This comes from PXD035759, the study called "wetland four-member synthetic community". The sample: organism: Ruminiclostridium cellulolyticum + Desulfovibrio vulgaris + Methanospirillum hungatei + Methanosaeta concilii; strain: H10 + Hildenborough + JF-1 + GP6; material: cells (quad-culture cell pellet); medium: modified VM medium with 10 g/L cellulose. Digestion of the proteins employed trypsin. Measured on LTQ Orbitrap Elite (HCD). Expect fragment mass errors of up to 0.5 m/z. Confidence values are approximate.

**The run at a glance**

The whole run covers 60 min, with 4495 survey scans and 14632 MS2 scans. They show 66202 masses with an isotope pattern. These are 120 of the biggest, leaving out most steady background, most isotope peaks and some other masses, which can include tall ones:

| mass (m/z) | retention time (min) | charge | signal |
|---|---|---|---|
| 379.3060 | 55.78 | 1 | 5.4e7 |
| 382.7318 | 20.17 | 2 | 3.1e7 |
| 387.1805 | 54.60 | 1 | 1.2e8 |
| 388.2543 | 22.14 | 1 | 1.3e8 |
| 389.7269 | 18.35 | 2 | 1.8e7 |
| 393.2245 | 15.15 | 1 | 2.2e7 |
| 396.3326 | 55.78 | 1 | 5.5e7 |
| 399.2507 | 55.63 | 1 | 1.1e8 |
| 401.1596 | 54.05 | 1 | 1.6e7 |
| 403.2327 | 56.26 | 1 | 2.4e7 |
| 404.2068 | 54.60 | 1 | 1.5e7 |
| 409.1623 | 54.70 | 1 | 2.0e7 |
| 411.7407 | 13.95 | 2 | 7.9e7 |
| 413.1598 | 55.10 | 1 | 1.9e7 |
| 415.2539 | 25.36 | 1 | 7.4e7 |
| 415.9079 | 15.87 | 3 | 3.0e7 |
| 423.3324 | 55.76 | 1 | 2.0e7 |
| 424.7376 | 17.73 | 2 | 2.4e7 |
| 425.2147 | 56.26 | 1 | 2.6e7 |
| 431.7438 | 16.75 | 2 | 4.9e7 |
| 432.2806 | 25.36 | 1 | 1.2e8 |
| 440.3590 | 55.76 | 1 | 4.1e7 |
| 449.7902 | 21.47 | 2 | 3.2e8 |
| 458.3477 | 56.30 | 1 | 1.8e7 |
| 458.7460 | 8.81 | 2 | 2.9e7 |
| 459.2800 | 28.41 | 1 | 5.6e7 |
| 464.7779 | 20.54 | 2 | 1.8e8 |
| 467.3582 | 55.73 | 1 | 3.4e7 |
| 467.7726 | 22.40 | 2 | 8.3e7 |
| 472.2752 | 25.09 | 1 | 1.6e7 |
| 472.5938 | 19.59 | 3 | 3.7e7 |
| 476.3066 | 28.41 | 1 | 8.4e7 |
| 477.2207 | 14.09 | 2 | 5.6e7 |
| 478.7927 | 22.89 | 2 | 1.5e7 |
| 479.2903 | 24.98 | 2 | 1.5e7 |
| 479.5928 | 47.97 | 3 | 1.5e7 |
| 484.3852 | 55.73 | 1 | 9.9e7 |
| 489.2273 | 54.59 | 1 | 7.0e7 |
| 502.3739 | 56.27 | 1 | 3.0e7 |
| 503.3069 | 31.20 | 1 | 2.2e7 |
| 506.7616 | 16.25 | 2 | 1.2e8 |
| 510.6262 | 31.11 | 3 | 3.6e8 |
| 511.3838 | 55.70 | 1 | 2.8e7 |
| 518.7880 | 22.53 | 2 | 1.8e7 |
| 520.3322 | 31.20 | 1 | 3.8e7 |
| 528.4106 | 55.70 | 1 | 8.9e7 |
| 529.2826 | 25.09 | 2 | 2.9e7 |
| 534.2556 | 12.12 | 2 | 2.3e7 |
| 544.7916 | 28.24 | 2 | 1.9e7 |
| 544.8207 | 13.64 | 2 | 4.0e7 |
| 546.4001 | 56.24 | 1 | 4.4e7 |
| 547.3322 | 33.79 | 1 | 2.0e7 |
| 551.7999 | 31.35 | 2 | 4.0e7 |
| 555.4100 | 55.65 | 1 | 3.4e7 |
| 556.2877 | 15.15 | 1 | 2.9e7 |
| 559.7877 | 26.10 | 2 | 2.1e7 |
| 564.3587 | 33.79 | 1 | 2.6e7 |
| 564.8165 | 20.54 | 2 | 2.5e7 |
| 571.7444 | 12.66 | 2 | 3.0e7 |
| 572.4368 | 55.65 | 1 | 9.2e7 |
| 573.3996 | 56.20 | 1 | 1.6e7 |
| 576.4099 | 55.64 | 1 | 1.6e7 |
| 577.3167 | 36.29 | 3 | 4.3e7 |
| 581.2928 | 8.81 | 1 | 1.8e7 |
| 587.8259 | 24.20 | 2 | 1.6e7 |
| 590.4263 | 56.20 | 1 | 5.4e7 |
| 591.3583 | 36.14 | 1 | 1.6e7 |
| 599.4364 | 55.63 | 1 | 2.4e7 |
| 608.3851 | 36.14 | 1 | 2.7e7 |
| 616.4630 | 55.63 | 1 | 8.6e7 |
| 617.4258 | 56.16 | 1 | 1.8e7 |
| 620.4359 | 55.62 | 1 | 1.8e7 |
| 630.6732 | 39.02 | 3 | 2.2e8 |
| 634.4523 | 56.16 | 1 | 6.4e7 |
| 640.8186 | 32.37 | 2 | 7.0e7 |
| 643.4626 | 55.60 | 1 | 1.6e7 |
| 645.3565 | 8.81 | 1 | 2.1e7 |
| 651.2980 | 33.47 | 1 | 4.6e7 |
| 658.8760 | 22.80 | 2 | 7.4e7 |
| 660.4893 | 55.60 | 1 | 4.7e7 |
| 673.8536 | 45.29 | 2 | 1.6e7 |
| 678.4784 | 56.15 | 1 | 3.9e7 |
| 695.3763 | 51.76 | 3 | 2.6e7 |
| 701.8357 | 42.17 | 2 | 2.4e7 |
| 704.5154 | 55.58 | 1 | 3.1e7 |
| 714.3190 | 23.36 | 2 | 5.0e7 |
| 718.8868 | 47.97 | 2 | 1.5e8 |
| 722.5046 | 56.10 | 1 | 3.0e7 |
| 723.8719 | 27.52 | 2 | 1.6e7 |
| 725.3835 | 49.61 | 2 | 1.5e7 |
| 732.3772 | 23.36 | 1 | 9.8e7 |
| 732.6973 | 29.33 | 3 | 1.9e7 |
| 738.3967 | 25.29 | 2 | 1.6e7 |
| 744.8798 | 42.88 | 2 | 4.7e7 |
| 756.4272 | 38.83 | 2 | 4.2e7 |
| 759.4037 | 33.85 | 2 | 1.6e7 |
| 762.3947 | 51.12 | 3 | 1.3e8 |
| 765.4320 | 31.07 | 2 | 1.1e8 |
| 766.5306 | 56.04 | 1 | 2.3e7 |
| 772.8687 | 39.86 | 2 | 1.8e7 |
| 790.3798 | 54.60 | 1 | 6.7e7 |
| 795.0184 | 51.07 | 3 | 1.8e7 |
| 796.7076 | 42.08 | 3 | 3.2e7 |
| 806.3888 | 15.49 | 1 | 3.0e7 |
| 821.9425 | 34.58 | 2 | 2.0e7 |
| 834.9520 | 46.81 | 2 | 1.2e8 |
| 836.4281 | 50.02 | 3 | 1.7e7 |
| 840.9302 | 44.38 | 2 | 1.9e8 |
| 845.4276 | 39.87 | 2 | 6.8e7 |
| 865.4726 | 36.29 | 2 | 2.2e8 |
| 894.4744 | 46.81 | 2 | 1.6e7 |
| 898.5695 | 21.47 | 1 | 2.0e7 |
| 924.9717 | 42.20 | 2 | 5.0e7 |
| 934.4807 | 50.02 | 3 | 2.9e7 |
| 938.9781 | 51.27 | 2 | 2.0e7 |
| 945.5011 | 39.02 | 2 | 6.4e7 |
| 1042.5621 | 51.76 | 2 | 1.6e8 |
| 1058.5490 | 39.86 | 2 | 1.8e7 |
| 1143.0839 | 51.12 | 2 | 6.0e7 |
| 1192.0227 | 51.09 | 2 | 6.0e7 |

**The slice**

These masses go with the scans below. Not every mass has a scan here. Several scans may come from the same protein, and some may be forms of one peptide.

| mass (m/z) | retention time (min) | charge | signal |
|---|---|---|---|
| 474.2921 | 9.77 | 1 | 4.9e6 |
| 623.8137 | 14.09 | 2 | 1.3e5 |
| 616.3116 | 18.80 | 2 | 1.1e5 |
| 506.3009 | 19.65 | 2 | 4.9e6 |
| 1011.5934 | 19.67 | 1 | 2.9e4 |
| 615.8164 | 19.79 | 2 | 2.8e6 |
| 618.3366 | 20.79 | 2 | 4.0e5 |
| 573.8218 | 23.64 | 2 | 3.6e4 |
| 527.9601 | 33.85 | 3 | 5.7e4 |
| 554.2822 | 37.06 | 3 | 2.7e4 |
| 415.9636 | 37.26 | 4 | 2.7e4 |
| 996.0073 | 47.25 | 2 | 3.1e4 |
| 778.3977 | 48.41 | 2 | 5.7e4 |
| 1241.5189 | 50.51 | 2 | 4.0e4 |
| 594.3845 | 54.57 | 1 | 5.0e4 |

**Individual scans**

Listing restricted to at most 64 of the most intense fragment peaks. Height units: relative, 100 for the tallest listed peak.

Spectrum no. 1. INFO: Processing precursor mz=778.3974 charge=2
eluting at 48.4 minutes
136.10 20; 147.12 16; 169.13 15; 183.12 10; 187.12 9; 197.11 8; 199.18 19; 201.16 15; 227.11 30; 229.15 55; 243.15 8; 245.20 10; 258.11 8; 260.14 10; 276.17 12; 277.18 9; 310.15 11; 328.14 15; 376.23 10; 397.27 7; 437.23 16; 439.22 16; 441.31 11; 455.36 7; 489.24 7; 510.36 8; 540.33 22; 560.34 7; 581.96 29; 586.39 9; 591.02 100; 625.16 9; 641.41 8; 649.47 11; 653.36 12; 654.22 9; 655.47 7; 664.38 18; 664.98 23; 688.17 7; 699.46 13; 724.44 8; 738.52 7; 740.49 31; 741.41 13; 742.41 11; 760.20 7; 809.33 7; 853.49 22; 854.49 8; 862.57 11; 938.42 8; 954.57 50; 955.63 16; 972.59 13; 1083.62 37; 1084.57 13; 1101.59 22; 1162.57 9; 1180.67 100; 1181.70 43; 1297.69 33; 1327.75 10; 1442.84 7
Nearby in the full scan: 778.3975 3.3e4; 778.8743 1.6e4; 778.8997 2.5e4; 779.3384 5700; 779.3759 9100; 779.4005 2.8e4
Fragment matches: 147.12 [y1 +K] | 276.17 [y2 +E] | 439.22 [y3 +Y] | 540.33 [y4 +T] | 653.36 [y5 +L] | 740.49 [y6 +S] | 853.49 [y7 +L] | 954.57 [y8 +T] | 1083.62 [y9 +E] | 1180.67 [y10 +P] | 591.02 [y10++] | 1327.75 [y11 +F] | 664.38 [y11++] | 1442.84 [y12 +D] | 229.15 [b2 +ID] | 376.23 [b3 +F] | 258.11 [y2-H2O] | 1162.57 [y10-H2O] | 581.96 [y10-H2O++] | 455.36 [b4-H2O] | 201.16 [a2] | 136.10 [imm(Y)] | 741.41 [y6 isotope] | 854.49 [y7 isotope] | 955.63 [y8 isotope] | 1084.57 [y9 isotope] | 1181.70 [y10 isotope]
First choice: IDFPETLSLTYEK [99%]

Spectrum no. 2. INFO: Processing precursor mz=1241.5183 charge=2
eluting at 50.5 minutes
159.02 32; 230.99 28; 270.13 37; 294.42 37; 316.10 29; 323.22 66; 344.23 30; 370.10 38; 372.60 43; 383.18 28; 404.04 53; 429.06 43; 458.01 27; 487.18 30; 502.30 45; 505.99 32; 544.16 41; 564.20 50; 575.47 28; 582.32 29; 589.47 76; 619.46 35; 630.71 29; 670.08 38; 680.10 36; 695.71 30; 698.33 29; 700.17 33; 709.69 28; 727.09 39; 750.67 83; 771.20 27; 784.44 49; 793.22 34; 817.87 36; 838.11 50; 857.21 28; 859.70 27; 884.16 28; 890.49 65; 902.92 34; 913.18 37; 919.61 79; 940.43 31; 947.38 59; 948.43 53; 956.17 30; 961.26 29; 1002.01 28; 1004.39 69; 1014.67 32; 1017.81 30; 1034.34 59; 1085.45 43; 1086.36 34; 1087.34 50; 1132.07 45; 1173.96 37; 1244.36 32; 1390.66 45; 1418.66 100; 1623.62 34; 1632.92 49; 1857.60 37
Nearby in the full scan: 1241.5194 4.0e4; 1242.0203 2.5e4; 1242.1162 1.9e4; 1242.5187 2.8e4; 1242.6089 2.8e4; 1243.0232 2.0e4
Fragment matches: nothing assigned
First choice: no reliable match

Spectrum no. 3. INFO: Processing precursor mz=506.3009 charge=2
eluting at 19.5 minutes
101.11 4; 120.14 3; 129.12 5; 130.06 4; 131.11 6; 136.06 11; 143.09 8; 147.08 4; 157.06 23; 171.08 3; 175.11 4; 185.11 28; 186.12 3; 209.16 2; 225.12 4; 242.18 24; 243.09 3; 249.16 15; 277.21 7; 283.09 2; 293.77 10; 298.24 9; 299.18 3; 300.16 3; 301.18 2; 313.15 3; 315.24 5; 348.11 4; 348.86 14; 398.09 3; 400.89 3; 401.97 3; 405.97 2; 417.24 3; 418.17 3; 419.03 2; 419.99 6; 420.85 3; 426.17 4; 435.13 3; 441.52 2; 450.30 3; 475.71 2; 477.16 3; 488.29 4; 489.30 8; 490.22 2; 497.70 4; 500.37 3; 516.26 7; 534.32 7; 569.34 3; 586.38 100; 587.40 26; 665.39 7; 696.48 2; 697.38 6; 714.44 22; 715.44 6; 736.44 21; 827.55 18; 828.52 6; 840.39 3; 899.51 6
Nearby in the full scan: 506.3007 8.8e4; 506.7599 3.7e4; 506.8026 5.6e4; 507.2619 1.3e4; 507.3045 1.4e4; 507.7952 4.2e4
Fragment matches: 175.11 [y1 +R] | 489.30 [y5] | 586.38 [y6 +P] | 293.77 [y6++] | 714.44 [y7 +Q] | 827.55 [y8 +I] | 185.11 [b2 +AI] | 298.24 [b3 +I] | 569.34 [y6-NH3] | 697.38 [y7-NH3] | 348.86 [y7-H2O++] | 157.06 [y1-H2O or a2] | 490.22 [y5 isotope] | 587.40 [y6 isotope] | 715.44 [y7 isotope] | 828.52 [y8 isotope]
First choice: AIIQPGGSIR [95%]

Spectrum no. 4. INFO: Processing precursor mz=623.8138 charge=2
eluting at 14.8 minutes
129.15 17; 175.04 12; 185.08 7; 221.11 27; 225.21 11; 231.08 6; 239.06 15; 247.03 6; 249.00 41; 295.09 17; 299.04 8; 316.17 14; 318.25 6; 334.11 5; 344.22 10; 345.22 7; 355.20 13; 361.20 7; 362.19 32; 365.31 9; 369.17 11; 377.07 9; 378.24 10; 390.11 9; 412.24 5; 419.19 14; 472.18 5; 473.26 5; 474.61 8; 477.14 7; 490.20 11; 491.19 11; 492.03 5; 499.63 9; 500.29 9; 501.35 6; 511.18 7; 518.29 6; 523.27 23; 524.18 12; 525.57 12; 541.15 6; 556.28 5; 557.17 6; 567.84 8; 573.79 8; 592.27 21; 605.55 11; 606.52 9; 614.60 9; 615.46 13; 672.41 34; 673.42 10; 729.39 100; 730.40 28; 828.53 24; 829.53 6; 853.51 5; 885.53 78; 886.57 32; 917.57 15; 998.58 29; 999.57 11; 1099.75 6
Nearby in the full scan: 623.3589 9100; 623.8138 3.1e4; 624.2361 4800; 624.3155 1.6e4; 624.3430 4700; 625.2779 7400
Fragment matches: 175.04 [y1 +R] | 390.11 [y3 +TN] | 672.41 [y6 +PGQ] | 729.39 [y7 +G] | 365.31 [y7++] | 828.53 [y8 +V] | 885.53 [y9 +G] | 998.58 [y10 +I] | 1099.75 [y11 +T] | 249.00 [b2 +M[Oxidation]T] | 362.19 [b3 +I] | 419.19 [b4 +G] | 231.08 [b2-H2O] | 344.22 [b3-H2O] | 221.11 [a2] | 334.11 [a3] | 500.29 [b5-H2O or y4-H2O] | 673.42 [y6 isotope] | 730.40 [y7 isotope] | 886.57 [y9 isotope] | 999.57 [y10 isotope]
First choice: M[Oxidation]TIGVGPGQTNR [99%]

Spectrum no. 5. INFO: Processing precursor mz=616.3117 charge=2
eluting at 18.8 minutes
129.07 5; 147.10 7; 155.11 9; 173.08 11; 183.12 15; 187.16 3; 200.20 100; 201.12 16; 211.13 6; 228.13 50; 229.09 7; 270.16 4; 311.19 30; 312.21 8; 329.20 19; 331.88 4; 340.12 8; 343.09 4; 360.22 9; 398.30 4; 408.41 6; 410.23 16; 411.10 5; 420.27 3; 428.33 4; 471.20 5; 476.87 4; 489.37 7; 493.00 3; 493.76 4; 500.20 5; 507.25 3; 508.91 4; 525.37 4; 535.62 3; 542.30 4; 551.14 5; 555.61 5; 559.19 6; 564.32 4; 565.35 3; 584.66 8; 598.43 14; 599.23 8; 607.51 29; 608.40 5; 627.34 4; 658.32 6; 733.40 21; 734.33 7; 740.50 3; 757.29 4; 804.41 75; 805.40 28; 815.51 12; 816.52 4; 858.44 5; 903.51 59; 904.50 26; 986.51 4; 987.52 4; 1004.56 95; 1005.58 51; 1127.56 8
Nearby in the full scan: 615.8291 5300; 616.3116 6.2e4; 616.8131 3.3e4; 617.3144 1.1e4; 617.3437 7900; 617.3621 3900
Fragment matches: 147.10 [y1 +K] | 360.22 [y3 +NV] | 489.37 [y4 +E] | 733.40 [y6 +DE] | 804.41 [y7 +A] | 903.51 [y8 +V] | 1004.56 [y9 +T] | 228.13 [b2 +NL] | 329.20 [b3 +T] | 428.33 [b4 +V] | 129.07 [y1-H2O] | 211.13 [b2-NH3] | 311.19 [b3-H2O] | 410.23 [b4-H2O] | 200.20 [a2] | 607.51 [p-H2O++] | 411.10 [b4-H2O isotope] | 734.33 [y6 isotope] | 805.40 [y7 isotope] | 904.50 [y8 isotope] | 1005.58 [y9 isotope]
First choice: NLTVADEENVK [99%]

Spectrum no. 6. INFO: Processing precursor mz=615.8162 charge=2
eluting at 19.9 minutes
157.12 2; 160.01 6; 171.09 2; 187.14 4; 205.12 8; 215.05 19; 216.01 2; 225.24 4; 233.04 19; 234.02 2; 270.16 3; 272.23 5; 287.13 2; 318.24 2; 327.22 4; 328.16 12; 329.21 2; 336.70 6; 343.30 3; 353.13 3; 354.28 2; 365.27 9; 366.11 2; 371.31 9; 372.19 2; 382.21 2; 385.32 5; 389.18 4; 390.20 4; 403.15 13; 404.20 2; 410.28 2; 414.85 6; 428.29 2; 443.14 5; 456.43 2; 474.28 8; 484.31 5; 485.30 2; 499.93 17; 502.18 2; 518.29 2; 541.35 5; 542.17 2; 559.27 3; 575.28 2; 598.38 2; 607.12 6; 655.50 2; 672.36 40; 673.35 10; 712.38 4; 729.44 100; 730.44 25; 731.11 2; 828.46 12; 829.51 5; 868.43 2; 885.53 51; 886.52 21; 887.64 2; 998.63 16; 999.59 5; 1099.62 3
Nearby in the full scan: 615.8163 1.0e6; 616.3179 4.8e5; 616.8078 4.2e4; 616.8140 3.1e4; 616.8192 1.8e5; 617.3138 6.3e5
Against scan 4, the neutral mass is about 16.00 Da lighter. Shared peaks include that scan's y3, y6, y7, y7++, y8, y9, y10 and y11. Moved by the same mass: scan 4's b2 to 233.04, b4 to 403.15.
Fragment matches: 390.20 [y3 +TNR] | 518.29 [y4 +Q] | 575.28 [y5 +G] | 672.36 [y6 +P] | 336.70 [y6++] | 729.44 [y7 +G] | 365.27 [y7++] | 828.46 [y8 +V] | 414.85 [y8++] | 885.53 [y9 +G] | 998.63 [y10 +I] | 499.93 [y10++] | 1099.62 [y11 +T] | 233.04 [b2 +MT] | 403.15 [b4 +IG] | 502.18 [b5 +V] | 559.27 [b6 +G] | 157.12 [y1-H2O] | 272.23 [y2-NH3] | 712.38 [y7-NH3] | 868.43 [y9-NH3] | 215.05 [b2-H2O] | 328.16 [b3-H2O] | 385.32 [b4-H2O] | 484.31 [b5-H2O] | 205.12 [a2] | 318.24 [a3] | 474.28 [a5] | 404.20 [b4 isotope] | 485.30 [b5-H2O isotope] | 673.35 [y6 isotope] | 730.44 [y7 isotope] | 829.51 [y8 isotope] | 886.52 [y9 isotope] | 999.59 [y10 isotope]
First choice: MTIGVGPGQTNR [99%]

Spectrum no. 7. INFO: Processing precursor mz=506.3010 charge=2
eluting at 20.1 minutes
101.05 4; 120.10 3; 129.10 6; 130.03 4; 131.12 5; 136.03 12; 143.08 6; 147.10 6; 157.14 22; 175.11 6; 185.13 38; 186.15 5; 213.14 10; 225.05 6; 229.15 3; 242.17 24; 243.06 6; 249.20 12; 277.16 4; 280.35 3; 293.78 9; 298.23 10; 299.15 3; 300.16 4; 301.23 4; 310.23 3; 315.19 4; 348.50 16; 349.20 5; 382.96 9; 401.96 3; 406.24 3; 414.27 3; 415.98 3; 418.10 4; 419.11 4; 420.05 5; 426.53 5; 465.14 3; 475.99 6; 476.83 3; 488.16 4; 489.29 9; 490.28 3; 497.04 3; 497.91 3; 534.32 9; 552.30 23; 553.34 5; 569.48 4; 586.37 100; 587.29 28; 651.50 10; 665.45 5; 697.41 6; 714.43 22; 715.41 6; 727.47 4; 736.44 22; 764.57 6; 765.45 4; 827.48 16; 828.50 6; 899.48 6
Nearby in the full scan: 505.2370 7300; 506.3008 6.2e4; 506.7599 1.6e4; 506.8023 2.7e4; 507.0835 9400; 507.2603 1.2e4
Same precursor as scan 3. Shared peaks include scan 3's b2, b3, y1, y5, y6, y6++, y7 and y8.
Fragment matches: 175.11 [y1 +R] | 489.29 [y5] | 586.37 [y6 +P] | 293.78 [y6++] | 714.43 [y7 +Q] | 827.48 [y8 +I] | 185.13 [b2 +AI] | 298.23 [b3 +I] | 697.41 [y7-NH3] | 280.35 [b3-H2O] | 157.14 [a2 or y1-H2O] | 490.28 [y5 isotope] | 587.29 [y6 isotope] | 715.41 [y7 isotope] | 828.50 [y8 isotope]
First choice: AIIQPGGSIR [95%]

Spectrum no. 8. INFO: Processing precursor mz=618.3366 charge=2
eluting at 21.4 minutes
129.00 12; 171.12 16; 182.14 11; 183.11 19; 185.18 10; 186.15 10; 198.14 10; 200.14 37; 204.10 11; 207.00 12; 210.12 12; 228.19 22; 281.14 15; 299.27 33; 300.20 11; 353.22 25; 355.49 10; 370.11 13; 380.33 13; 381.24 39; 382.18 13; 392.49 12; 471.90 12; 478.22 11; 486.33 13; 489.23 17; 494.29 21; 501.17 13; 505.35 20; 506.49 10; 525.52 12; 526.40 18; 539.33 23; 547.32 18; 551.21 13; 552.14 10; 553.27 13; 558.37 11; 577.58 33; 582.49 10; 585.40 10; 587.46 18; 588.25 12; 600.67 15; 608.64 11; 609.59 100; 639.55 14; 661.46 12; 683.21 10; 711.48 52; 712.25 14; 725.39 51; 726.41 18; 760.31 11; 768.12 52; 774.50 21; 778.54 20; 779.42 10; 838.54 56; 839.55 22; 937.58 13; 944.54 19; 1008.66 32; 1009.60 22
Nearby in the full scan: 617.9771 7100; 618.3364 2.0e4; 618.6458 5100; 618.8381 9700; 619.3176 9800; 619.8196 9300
Fragment matches: 381.24 [y3 +SM[Oxidation]K] | 539.33 [y5 +SA] | 725.39 [y7 +SV] | 838.54 [y8 +I] | 937.58 [y9 +V] | 1008.66 [y10 +A] | 228.19 [b2 +QV] | 299.27 [b3 +A] | 210.12 [b2-H2O] | 281.14 [b3-H2O] | 380.33 [b4-H2O] | 494.29 [b5-NH3] | 200.14 [a2] | 609.59 [p-H2O++] | 382.18 [y3 isotope] | 726.41 [y7 isotope] | 839.55 [y8 isotope] | 1009.60 [y10 isotope]
First choice: QVAVISVSASM[Oxidation]K [99%]

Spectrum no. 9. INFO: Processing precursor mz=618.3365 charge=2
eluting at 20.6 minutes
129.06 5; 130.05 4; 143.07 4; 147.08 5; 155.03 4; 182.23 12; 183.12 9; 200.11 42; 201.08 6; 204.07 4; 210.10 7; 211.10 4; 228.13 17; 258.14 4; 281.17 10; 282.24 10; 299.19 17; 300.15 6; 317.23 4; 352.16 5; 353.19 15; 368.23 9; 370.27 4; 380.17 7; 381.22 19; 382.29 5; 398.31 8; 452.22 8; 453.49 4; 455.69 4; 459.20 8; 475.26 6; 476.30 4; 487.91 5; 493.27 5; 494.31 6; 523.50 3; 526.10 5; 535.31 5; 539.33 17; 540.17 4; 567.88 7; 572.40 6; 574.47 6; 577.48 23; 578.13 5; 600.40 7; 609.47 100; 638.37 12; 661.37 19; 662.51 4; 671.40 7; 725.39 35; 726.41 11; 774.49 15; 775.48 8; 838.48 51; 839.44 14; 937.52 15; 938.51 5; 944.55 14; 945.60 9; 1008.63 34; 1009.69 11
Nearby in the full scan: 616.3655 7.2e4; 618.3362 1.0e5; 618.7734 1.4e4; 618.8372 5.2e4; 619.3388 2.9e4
Same precursor as scan 8. Shared peaks include scan 8's b2, b3, y5, y7, y8, y9 and y10.
Fragment matches: 147.08 [y1 +K] | 452.22 [y4 +ASM[Oxidation]] | 539.33 [y5 +S] | 638.37 [y6 +V] | 725.39 [y7 +S] | 838.48 [y8 +I] | 937.52 [y9 +V] | 1008.63 [y10 +A] | 228.13 [b2 +QV] | 299.19 [b3 +A] | 398.31 [b4 +V] | 129.06 [y1-H2O] | 210.10 [b2-H2O] | 281.17 [b3-H2O] | 282.24 [b3-NH3] | 380.17 [b4-H2O] | 493.27 [b5-H2O] | 494.31 [b5-NH3] | 200.11 [a2] | 370.27 [a4] | 381.22 [y3 or b4-NH3] | 609.47 [p-H2O++] | 540.17 [y5 isotope] | 726.41 [y7 isotope] | 839.44 [y8 isotope] | 938.51 [y9 isotope] | 1009.69 [y10 isotope]
First choice: QVAVISVSASM[Oxidation]K [99%]

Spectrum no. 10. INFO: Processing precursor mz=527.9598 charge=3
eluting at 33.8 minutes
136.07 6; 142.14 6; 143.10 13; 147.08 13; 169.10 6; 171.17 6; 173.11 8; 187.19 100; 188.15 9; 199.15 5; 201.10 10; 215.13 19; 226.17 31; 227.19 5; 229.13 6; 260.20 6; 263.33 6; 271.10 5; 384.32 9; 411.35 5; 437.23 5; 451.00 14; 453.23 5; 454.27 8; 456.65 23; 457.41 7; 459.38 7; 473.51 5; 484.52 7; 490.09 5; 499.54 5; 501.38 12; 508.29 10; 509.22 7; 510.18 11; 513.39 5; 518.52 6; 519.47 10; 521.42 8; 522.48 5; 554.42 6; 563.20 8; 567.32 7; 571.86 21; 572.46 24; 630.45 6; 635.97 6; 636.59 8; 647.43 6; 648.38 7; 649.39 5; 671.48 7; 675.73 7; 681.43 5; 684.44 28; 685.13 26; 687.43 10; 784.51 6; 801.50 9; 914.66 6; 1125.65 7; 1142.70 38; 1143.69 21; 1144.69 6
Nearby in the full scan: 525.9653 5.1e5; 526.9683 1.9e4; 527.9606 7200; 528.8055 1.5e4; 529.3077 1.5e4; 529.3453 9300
Fragment matches: 147.08 [y1 +K] | 260.20 [y2 +I] | 501.38 [y5 +GAL] | 630.45 [y6 +E] | 687.43 [y7 +G] | 801.50 [y8 +N] | 914.66 [y9 +L] | 1142.70 [y11 +PM] | 571.86 [y11++] | 635.97 [y12++ +K] | 684.44 [y13++ +P] | 456.65 [y13+++] | 215.13 [b2 +DV] | 1125.65 [y11-NH3] | 187.19 [a2 or y3++] | 1143.69 [y11 isotope]
First choice: DVPKPMLNGEGALIK [99%]

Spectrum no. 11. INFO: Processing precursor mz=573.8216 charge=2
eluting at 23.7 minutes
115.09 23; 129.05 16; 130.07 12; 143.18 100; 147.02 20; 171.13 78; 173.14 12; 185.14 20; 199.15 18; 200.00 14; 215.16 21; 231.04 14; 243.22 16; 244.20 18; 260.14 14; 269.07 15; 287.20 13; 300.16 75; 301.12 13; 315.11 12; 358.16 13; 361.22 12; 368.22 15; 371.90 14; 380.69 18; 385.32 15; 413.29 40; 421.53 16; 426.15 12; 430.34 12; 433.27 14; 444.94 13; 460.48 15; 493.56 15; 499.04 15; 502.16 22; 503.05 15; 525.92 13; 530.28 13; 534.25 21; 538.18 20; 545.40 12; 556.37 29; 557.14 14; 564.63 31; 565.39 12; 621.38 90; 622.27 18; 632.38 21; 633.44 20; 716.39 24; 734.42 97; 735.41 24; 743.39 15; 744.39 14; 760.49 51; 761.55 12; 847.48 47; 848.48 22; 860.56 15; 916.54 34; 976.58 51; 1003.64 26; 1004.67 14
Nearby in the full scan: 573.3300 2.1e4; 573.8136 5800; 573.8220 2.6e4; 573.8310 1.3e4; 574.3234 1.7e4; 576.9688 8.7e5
Fragment matches: 147.02 [y1 +K] | 433.27 [y5] | 534.25 [y6 +T] | 621.38 [y7 +S] | 734.42 [y8 +I] | 847.48 [y9 +I] | 976.58 [y10 +E] | 545.40 [y11++ +I] | 171.13 [b2 +GI] | 300.16 [b3 +E] | 413.29 [b4 +I] | 716.39 [y8-H2O] | 143.18 [a2] | 385.32 [a4] | 564.63 [p-H2O++] | 622.27 [y7 isotope] | 735.41 [y8 isotope] | 848.48 [y9 isotope]
First choice: GIEIISTGGTAK [99%]

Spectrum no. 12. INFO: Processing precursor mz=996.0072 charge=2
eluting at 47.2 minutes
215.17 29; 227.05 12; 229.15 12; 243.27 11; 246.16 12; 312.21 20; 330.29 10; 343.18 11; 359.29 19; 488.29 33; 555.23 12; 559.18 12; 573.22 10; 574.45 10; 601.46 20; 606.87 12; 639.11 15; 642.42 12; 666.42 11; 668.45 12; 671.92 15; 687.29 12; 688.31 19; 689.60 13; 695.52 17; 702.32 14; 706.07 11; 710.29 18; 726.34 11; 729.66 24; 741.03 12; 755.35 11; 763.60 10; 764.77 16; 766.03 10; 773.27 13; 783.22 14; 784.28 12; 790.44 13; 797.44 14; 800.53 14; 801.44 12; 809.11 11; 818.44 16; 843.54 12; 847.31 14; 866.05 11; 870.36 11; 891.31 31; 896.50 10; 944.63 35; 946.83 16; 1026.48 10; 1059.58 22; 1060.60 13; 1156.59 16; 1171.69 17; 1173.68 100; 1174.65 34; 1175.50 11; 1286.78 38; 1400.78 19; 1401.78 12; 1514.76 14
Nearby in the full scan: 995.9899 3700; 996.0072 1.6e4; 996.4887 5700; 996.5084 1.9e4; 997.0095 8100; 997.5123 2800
Fragment matches: 246.16 [y2 +VK] | 359.29 [y3 +L] | 488.29 [y4 +E] | 601.46 [y5 +I] | 843.54 [y8 +NGA] | 944.63 [y9 +T] | 1059.58 [y10 +D] | 1173.68 [y11 +N] | 1286.78 [y12 +I] | 1400.78 [y13 +N] | 1514.76 [y14 +N] | 243.27 [b2 +EL] | 330.29 [b3 +S] | 818.44 [b7] | 1156.59 [y11-NH3] | 312.21 [b3-H2O] | 573.22 [b5-H2O] | 687.29 [b6-H2O] | 688.31 [b6-NH3] | 800.53 [b7-H2O] | 215.17 [a2] | 790.44 [a7] | 1060.60 [y10 isotope] | 1174.65 [y11 isotope] | 1401.78 [y13 isotope]
First choice: ELSFNNINDTNGAIELVK [99%]

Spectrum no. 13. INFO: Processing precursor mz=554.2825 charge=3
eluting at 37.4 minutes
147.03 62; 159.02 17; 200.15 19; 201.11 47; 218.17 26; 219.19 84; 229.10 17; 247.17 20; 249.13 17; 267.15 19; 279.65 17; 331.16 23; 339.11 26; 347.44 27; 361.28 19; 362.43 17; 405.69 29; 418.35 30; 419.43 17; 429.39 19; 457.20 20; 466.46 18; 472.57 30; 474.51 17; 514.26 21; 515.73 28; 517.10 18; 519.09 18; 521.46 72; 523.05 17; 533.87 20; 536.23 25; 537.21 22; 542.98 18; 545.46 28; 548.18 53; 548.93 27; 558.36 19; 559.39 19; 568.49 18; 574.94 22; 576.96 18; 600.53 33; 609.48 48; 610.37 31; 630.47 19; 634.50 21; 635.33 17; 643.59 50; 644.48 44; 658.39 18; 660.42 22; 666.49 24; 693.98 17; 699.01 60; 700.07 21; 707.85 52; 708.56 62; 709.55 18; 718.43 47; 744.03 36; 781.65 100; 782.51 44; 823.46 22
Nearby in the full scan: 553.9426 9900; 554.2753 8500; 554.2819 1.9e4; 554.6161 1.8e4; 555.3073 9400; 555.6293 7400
Fragment matches: 147.03 [y1 +K] | 218.17 [y2 +A] | 331.16 [y3 +I] | 545.46 [y5 +TL] | 660.42 [y6 +D] | 823.46 [y7 +Y] | 574.94 [y10++ +TSH] | 643.59 [y11++ +H] | 707.85 [y12++ +E] | 472.57 [y12+++] | 781.65 [y13++ +F] | 521.46 [y13+++] | 247.17 [b2 +VF] | 609.48 [b10++] | 200.15 [y2-H2O] | 229.10 [b2-H2O] | 219.19 [a2]
First choice: VFEHTSHYDTLIAK [99%]

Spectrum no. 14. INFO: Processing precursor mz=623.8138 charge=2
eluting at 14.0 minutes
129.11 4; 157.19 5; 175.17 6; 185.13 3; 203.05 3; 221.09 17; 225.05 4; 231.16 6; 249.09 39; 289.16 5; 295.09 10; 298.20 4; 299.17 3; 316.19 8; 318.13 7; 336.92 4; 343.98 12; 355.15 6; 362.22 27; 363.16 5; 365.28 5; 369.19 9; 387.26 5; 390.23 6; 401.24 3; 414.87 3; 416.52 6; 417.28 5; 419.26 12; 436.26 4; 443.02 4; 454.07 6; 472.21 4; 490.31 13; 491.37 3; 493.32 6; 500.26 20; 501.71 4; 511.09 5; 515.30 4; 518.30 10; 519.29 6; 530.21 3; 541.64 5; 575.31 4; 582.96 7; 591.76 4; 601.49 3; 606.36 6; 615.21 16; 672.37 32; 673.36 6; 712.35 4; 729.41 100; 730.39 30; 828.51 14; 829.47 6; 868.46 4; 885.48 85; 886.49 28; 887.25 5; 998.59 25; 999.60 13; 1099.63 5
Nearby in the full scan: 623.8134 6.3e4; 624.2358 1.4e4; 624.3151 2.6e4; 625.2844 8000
The same precursor as scan 4. Recurring here: that scan's y1, y3, y6, y7, y8, y9, y10 and y11.
Fragment matches: 175.17 [y1 +R] | 289.16 [y2 +N] | 390.23 [y3 +T] | 672.37 [y6 +PGQ] | 729.41 [y7 +G] | 828.51 [y8 +V] | 414.87 [y8++] | 885.48 [y9 +G] | 998.59 [y10 +I] | 1099.63 [y11 +T] | 249.09 [b2 +M[Oxidation]T] | 362.22 [b3 +I] | 419.26 [b4 +G] | 157.19 [y1-H2O] | 868.46 [y9-NH3] | 231.16 [b2-H2O] | 401.24 [b4-H2O] | 221.09 [a2] | 490.31 [a5] | 500.26 [b5-H2O or y4-H2O] | 518.30 [y4 or b5] | 363.16 [b3 isotope] | 673.36 [y6 isotope] | 730.39 [y7 isotope] | 886.49 [y9 isotope] | 999.60 [y10 isotope]
First choice: M[Oxidation]TIGVGPGQTNR [99%]

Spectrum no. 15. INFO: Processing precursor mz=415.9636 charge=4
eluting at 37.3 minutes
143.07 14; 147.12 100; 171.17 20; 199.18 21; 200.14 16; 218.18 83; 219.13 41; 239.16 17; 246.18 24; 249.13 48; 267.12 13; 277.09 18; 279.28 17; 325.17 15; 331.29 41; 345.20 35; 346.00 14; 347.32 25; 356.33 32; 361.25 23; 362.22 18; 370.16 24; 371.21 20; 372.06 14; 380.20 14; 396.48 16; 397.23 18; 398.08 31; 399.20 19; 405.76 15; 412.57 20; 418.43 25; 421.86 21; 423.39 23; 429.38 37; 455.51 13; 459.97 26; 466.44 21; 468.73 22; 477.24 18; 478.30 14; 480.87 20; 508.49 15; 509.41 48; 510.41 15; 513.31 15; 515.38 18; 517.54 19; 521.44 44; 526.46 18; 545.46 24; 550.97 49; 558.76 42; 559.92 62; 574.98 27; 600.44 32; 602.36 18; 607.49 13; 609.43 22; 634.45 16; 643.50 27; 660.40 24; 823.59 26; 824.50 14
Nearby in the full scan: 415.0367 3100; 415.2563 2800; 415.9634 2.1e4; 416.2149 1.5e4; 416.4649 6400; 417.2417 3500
Same neutral mass as scan 13, in a different charge state and at about the same time. Shared peaks include that scan's b10++, y1, y2, y3, y5, y6, y10++ and y13+++.
Fragment matches: 147.12 [y1 +K] | 218.18 [y2 +A] | 331.29 [y3 +I] | 545.46 [y5 +TL] | 660.40 [y6 +D] | 480.87 [y8++ +HY] | 574.98 [y10++ +TS] | 429.38 [y11+++ +H] | 521.44 [y13+++ +FE] | 513.31 [b4] | 558.76 [b9++] | 609.43 [b10++ +T] | 600.44 [b10-H2O++]
First choice: VFEHTSHYDTLIAK [99%]

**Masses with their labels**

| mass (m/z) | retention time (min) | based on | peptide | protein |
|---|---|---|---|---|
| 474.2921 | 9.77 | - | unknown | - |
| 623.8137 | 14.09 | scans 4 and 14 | M[Oxidation]TIGVGPGQTNR | purH |
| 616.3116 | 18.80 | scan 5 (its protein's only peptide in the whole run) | NLTVADEENVK | ABC transporter related (B8I1G3) (rests on one peptide) |
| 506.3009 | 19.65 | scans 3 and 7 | AIIQPGGSIR | purH |
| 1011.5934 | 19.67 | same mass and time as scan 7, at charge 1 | AIIQPGGSIR | purH |
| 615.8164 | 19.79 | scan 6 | MTIGVGPGQTNR | purH |
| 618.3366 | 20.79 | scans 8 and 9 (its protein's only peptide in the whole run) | QVAVISVSASM[Oxidation]K | Flagellar protein FliL (B8I3P3) (rests on one peptide) |
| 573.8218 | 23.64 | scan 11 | GIEIISTGGTAK | purH |
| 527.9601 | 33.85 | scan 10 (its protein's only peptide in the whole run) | DVPKPMLNGEGALIK | Alcohol dehydrogenase GroES domain protein (B8I9D2) (rests on one peptide) |
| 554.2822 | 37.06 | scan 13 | VFEHTSHYDTLIAK | purH |
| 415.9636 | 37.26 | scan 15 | VFEHTSHYDTLIAK | purH |
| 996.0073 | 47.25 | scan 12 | ELSFNNINDTNGAIELVK | purH |
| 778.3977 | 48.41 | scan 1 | IDFPETLSLTYEK | purH |
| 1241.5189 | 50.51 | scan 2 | unknown | - |
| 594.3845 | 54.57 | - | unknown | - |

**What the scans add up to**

- Scans 1, 3, 4, 6, 7, 11, 12, 13, 14 and 15: 6 peptides of Bifunctional purine biosynthesis protein PurH (purH, B8I490). These scans cover residues 26-37, 175-188, 197-209, 246-263, 427-438 and 480-489 of its 514 residues.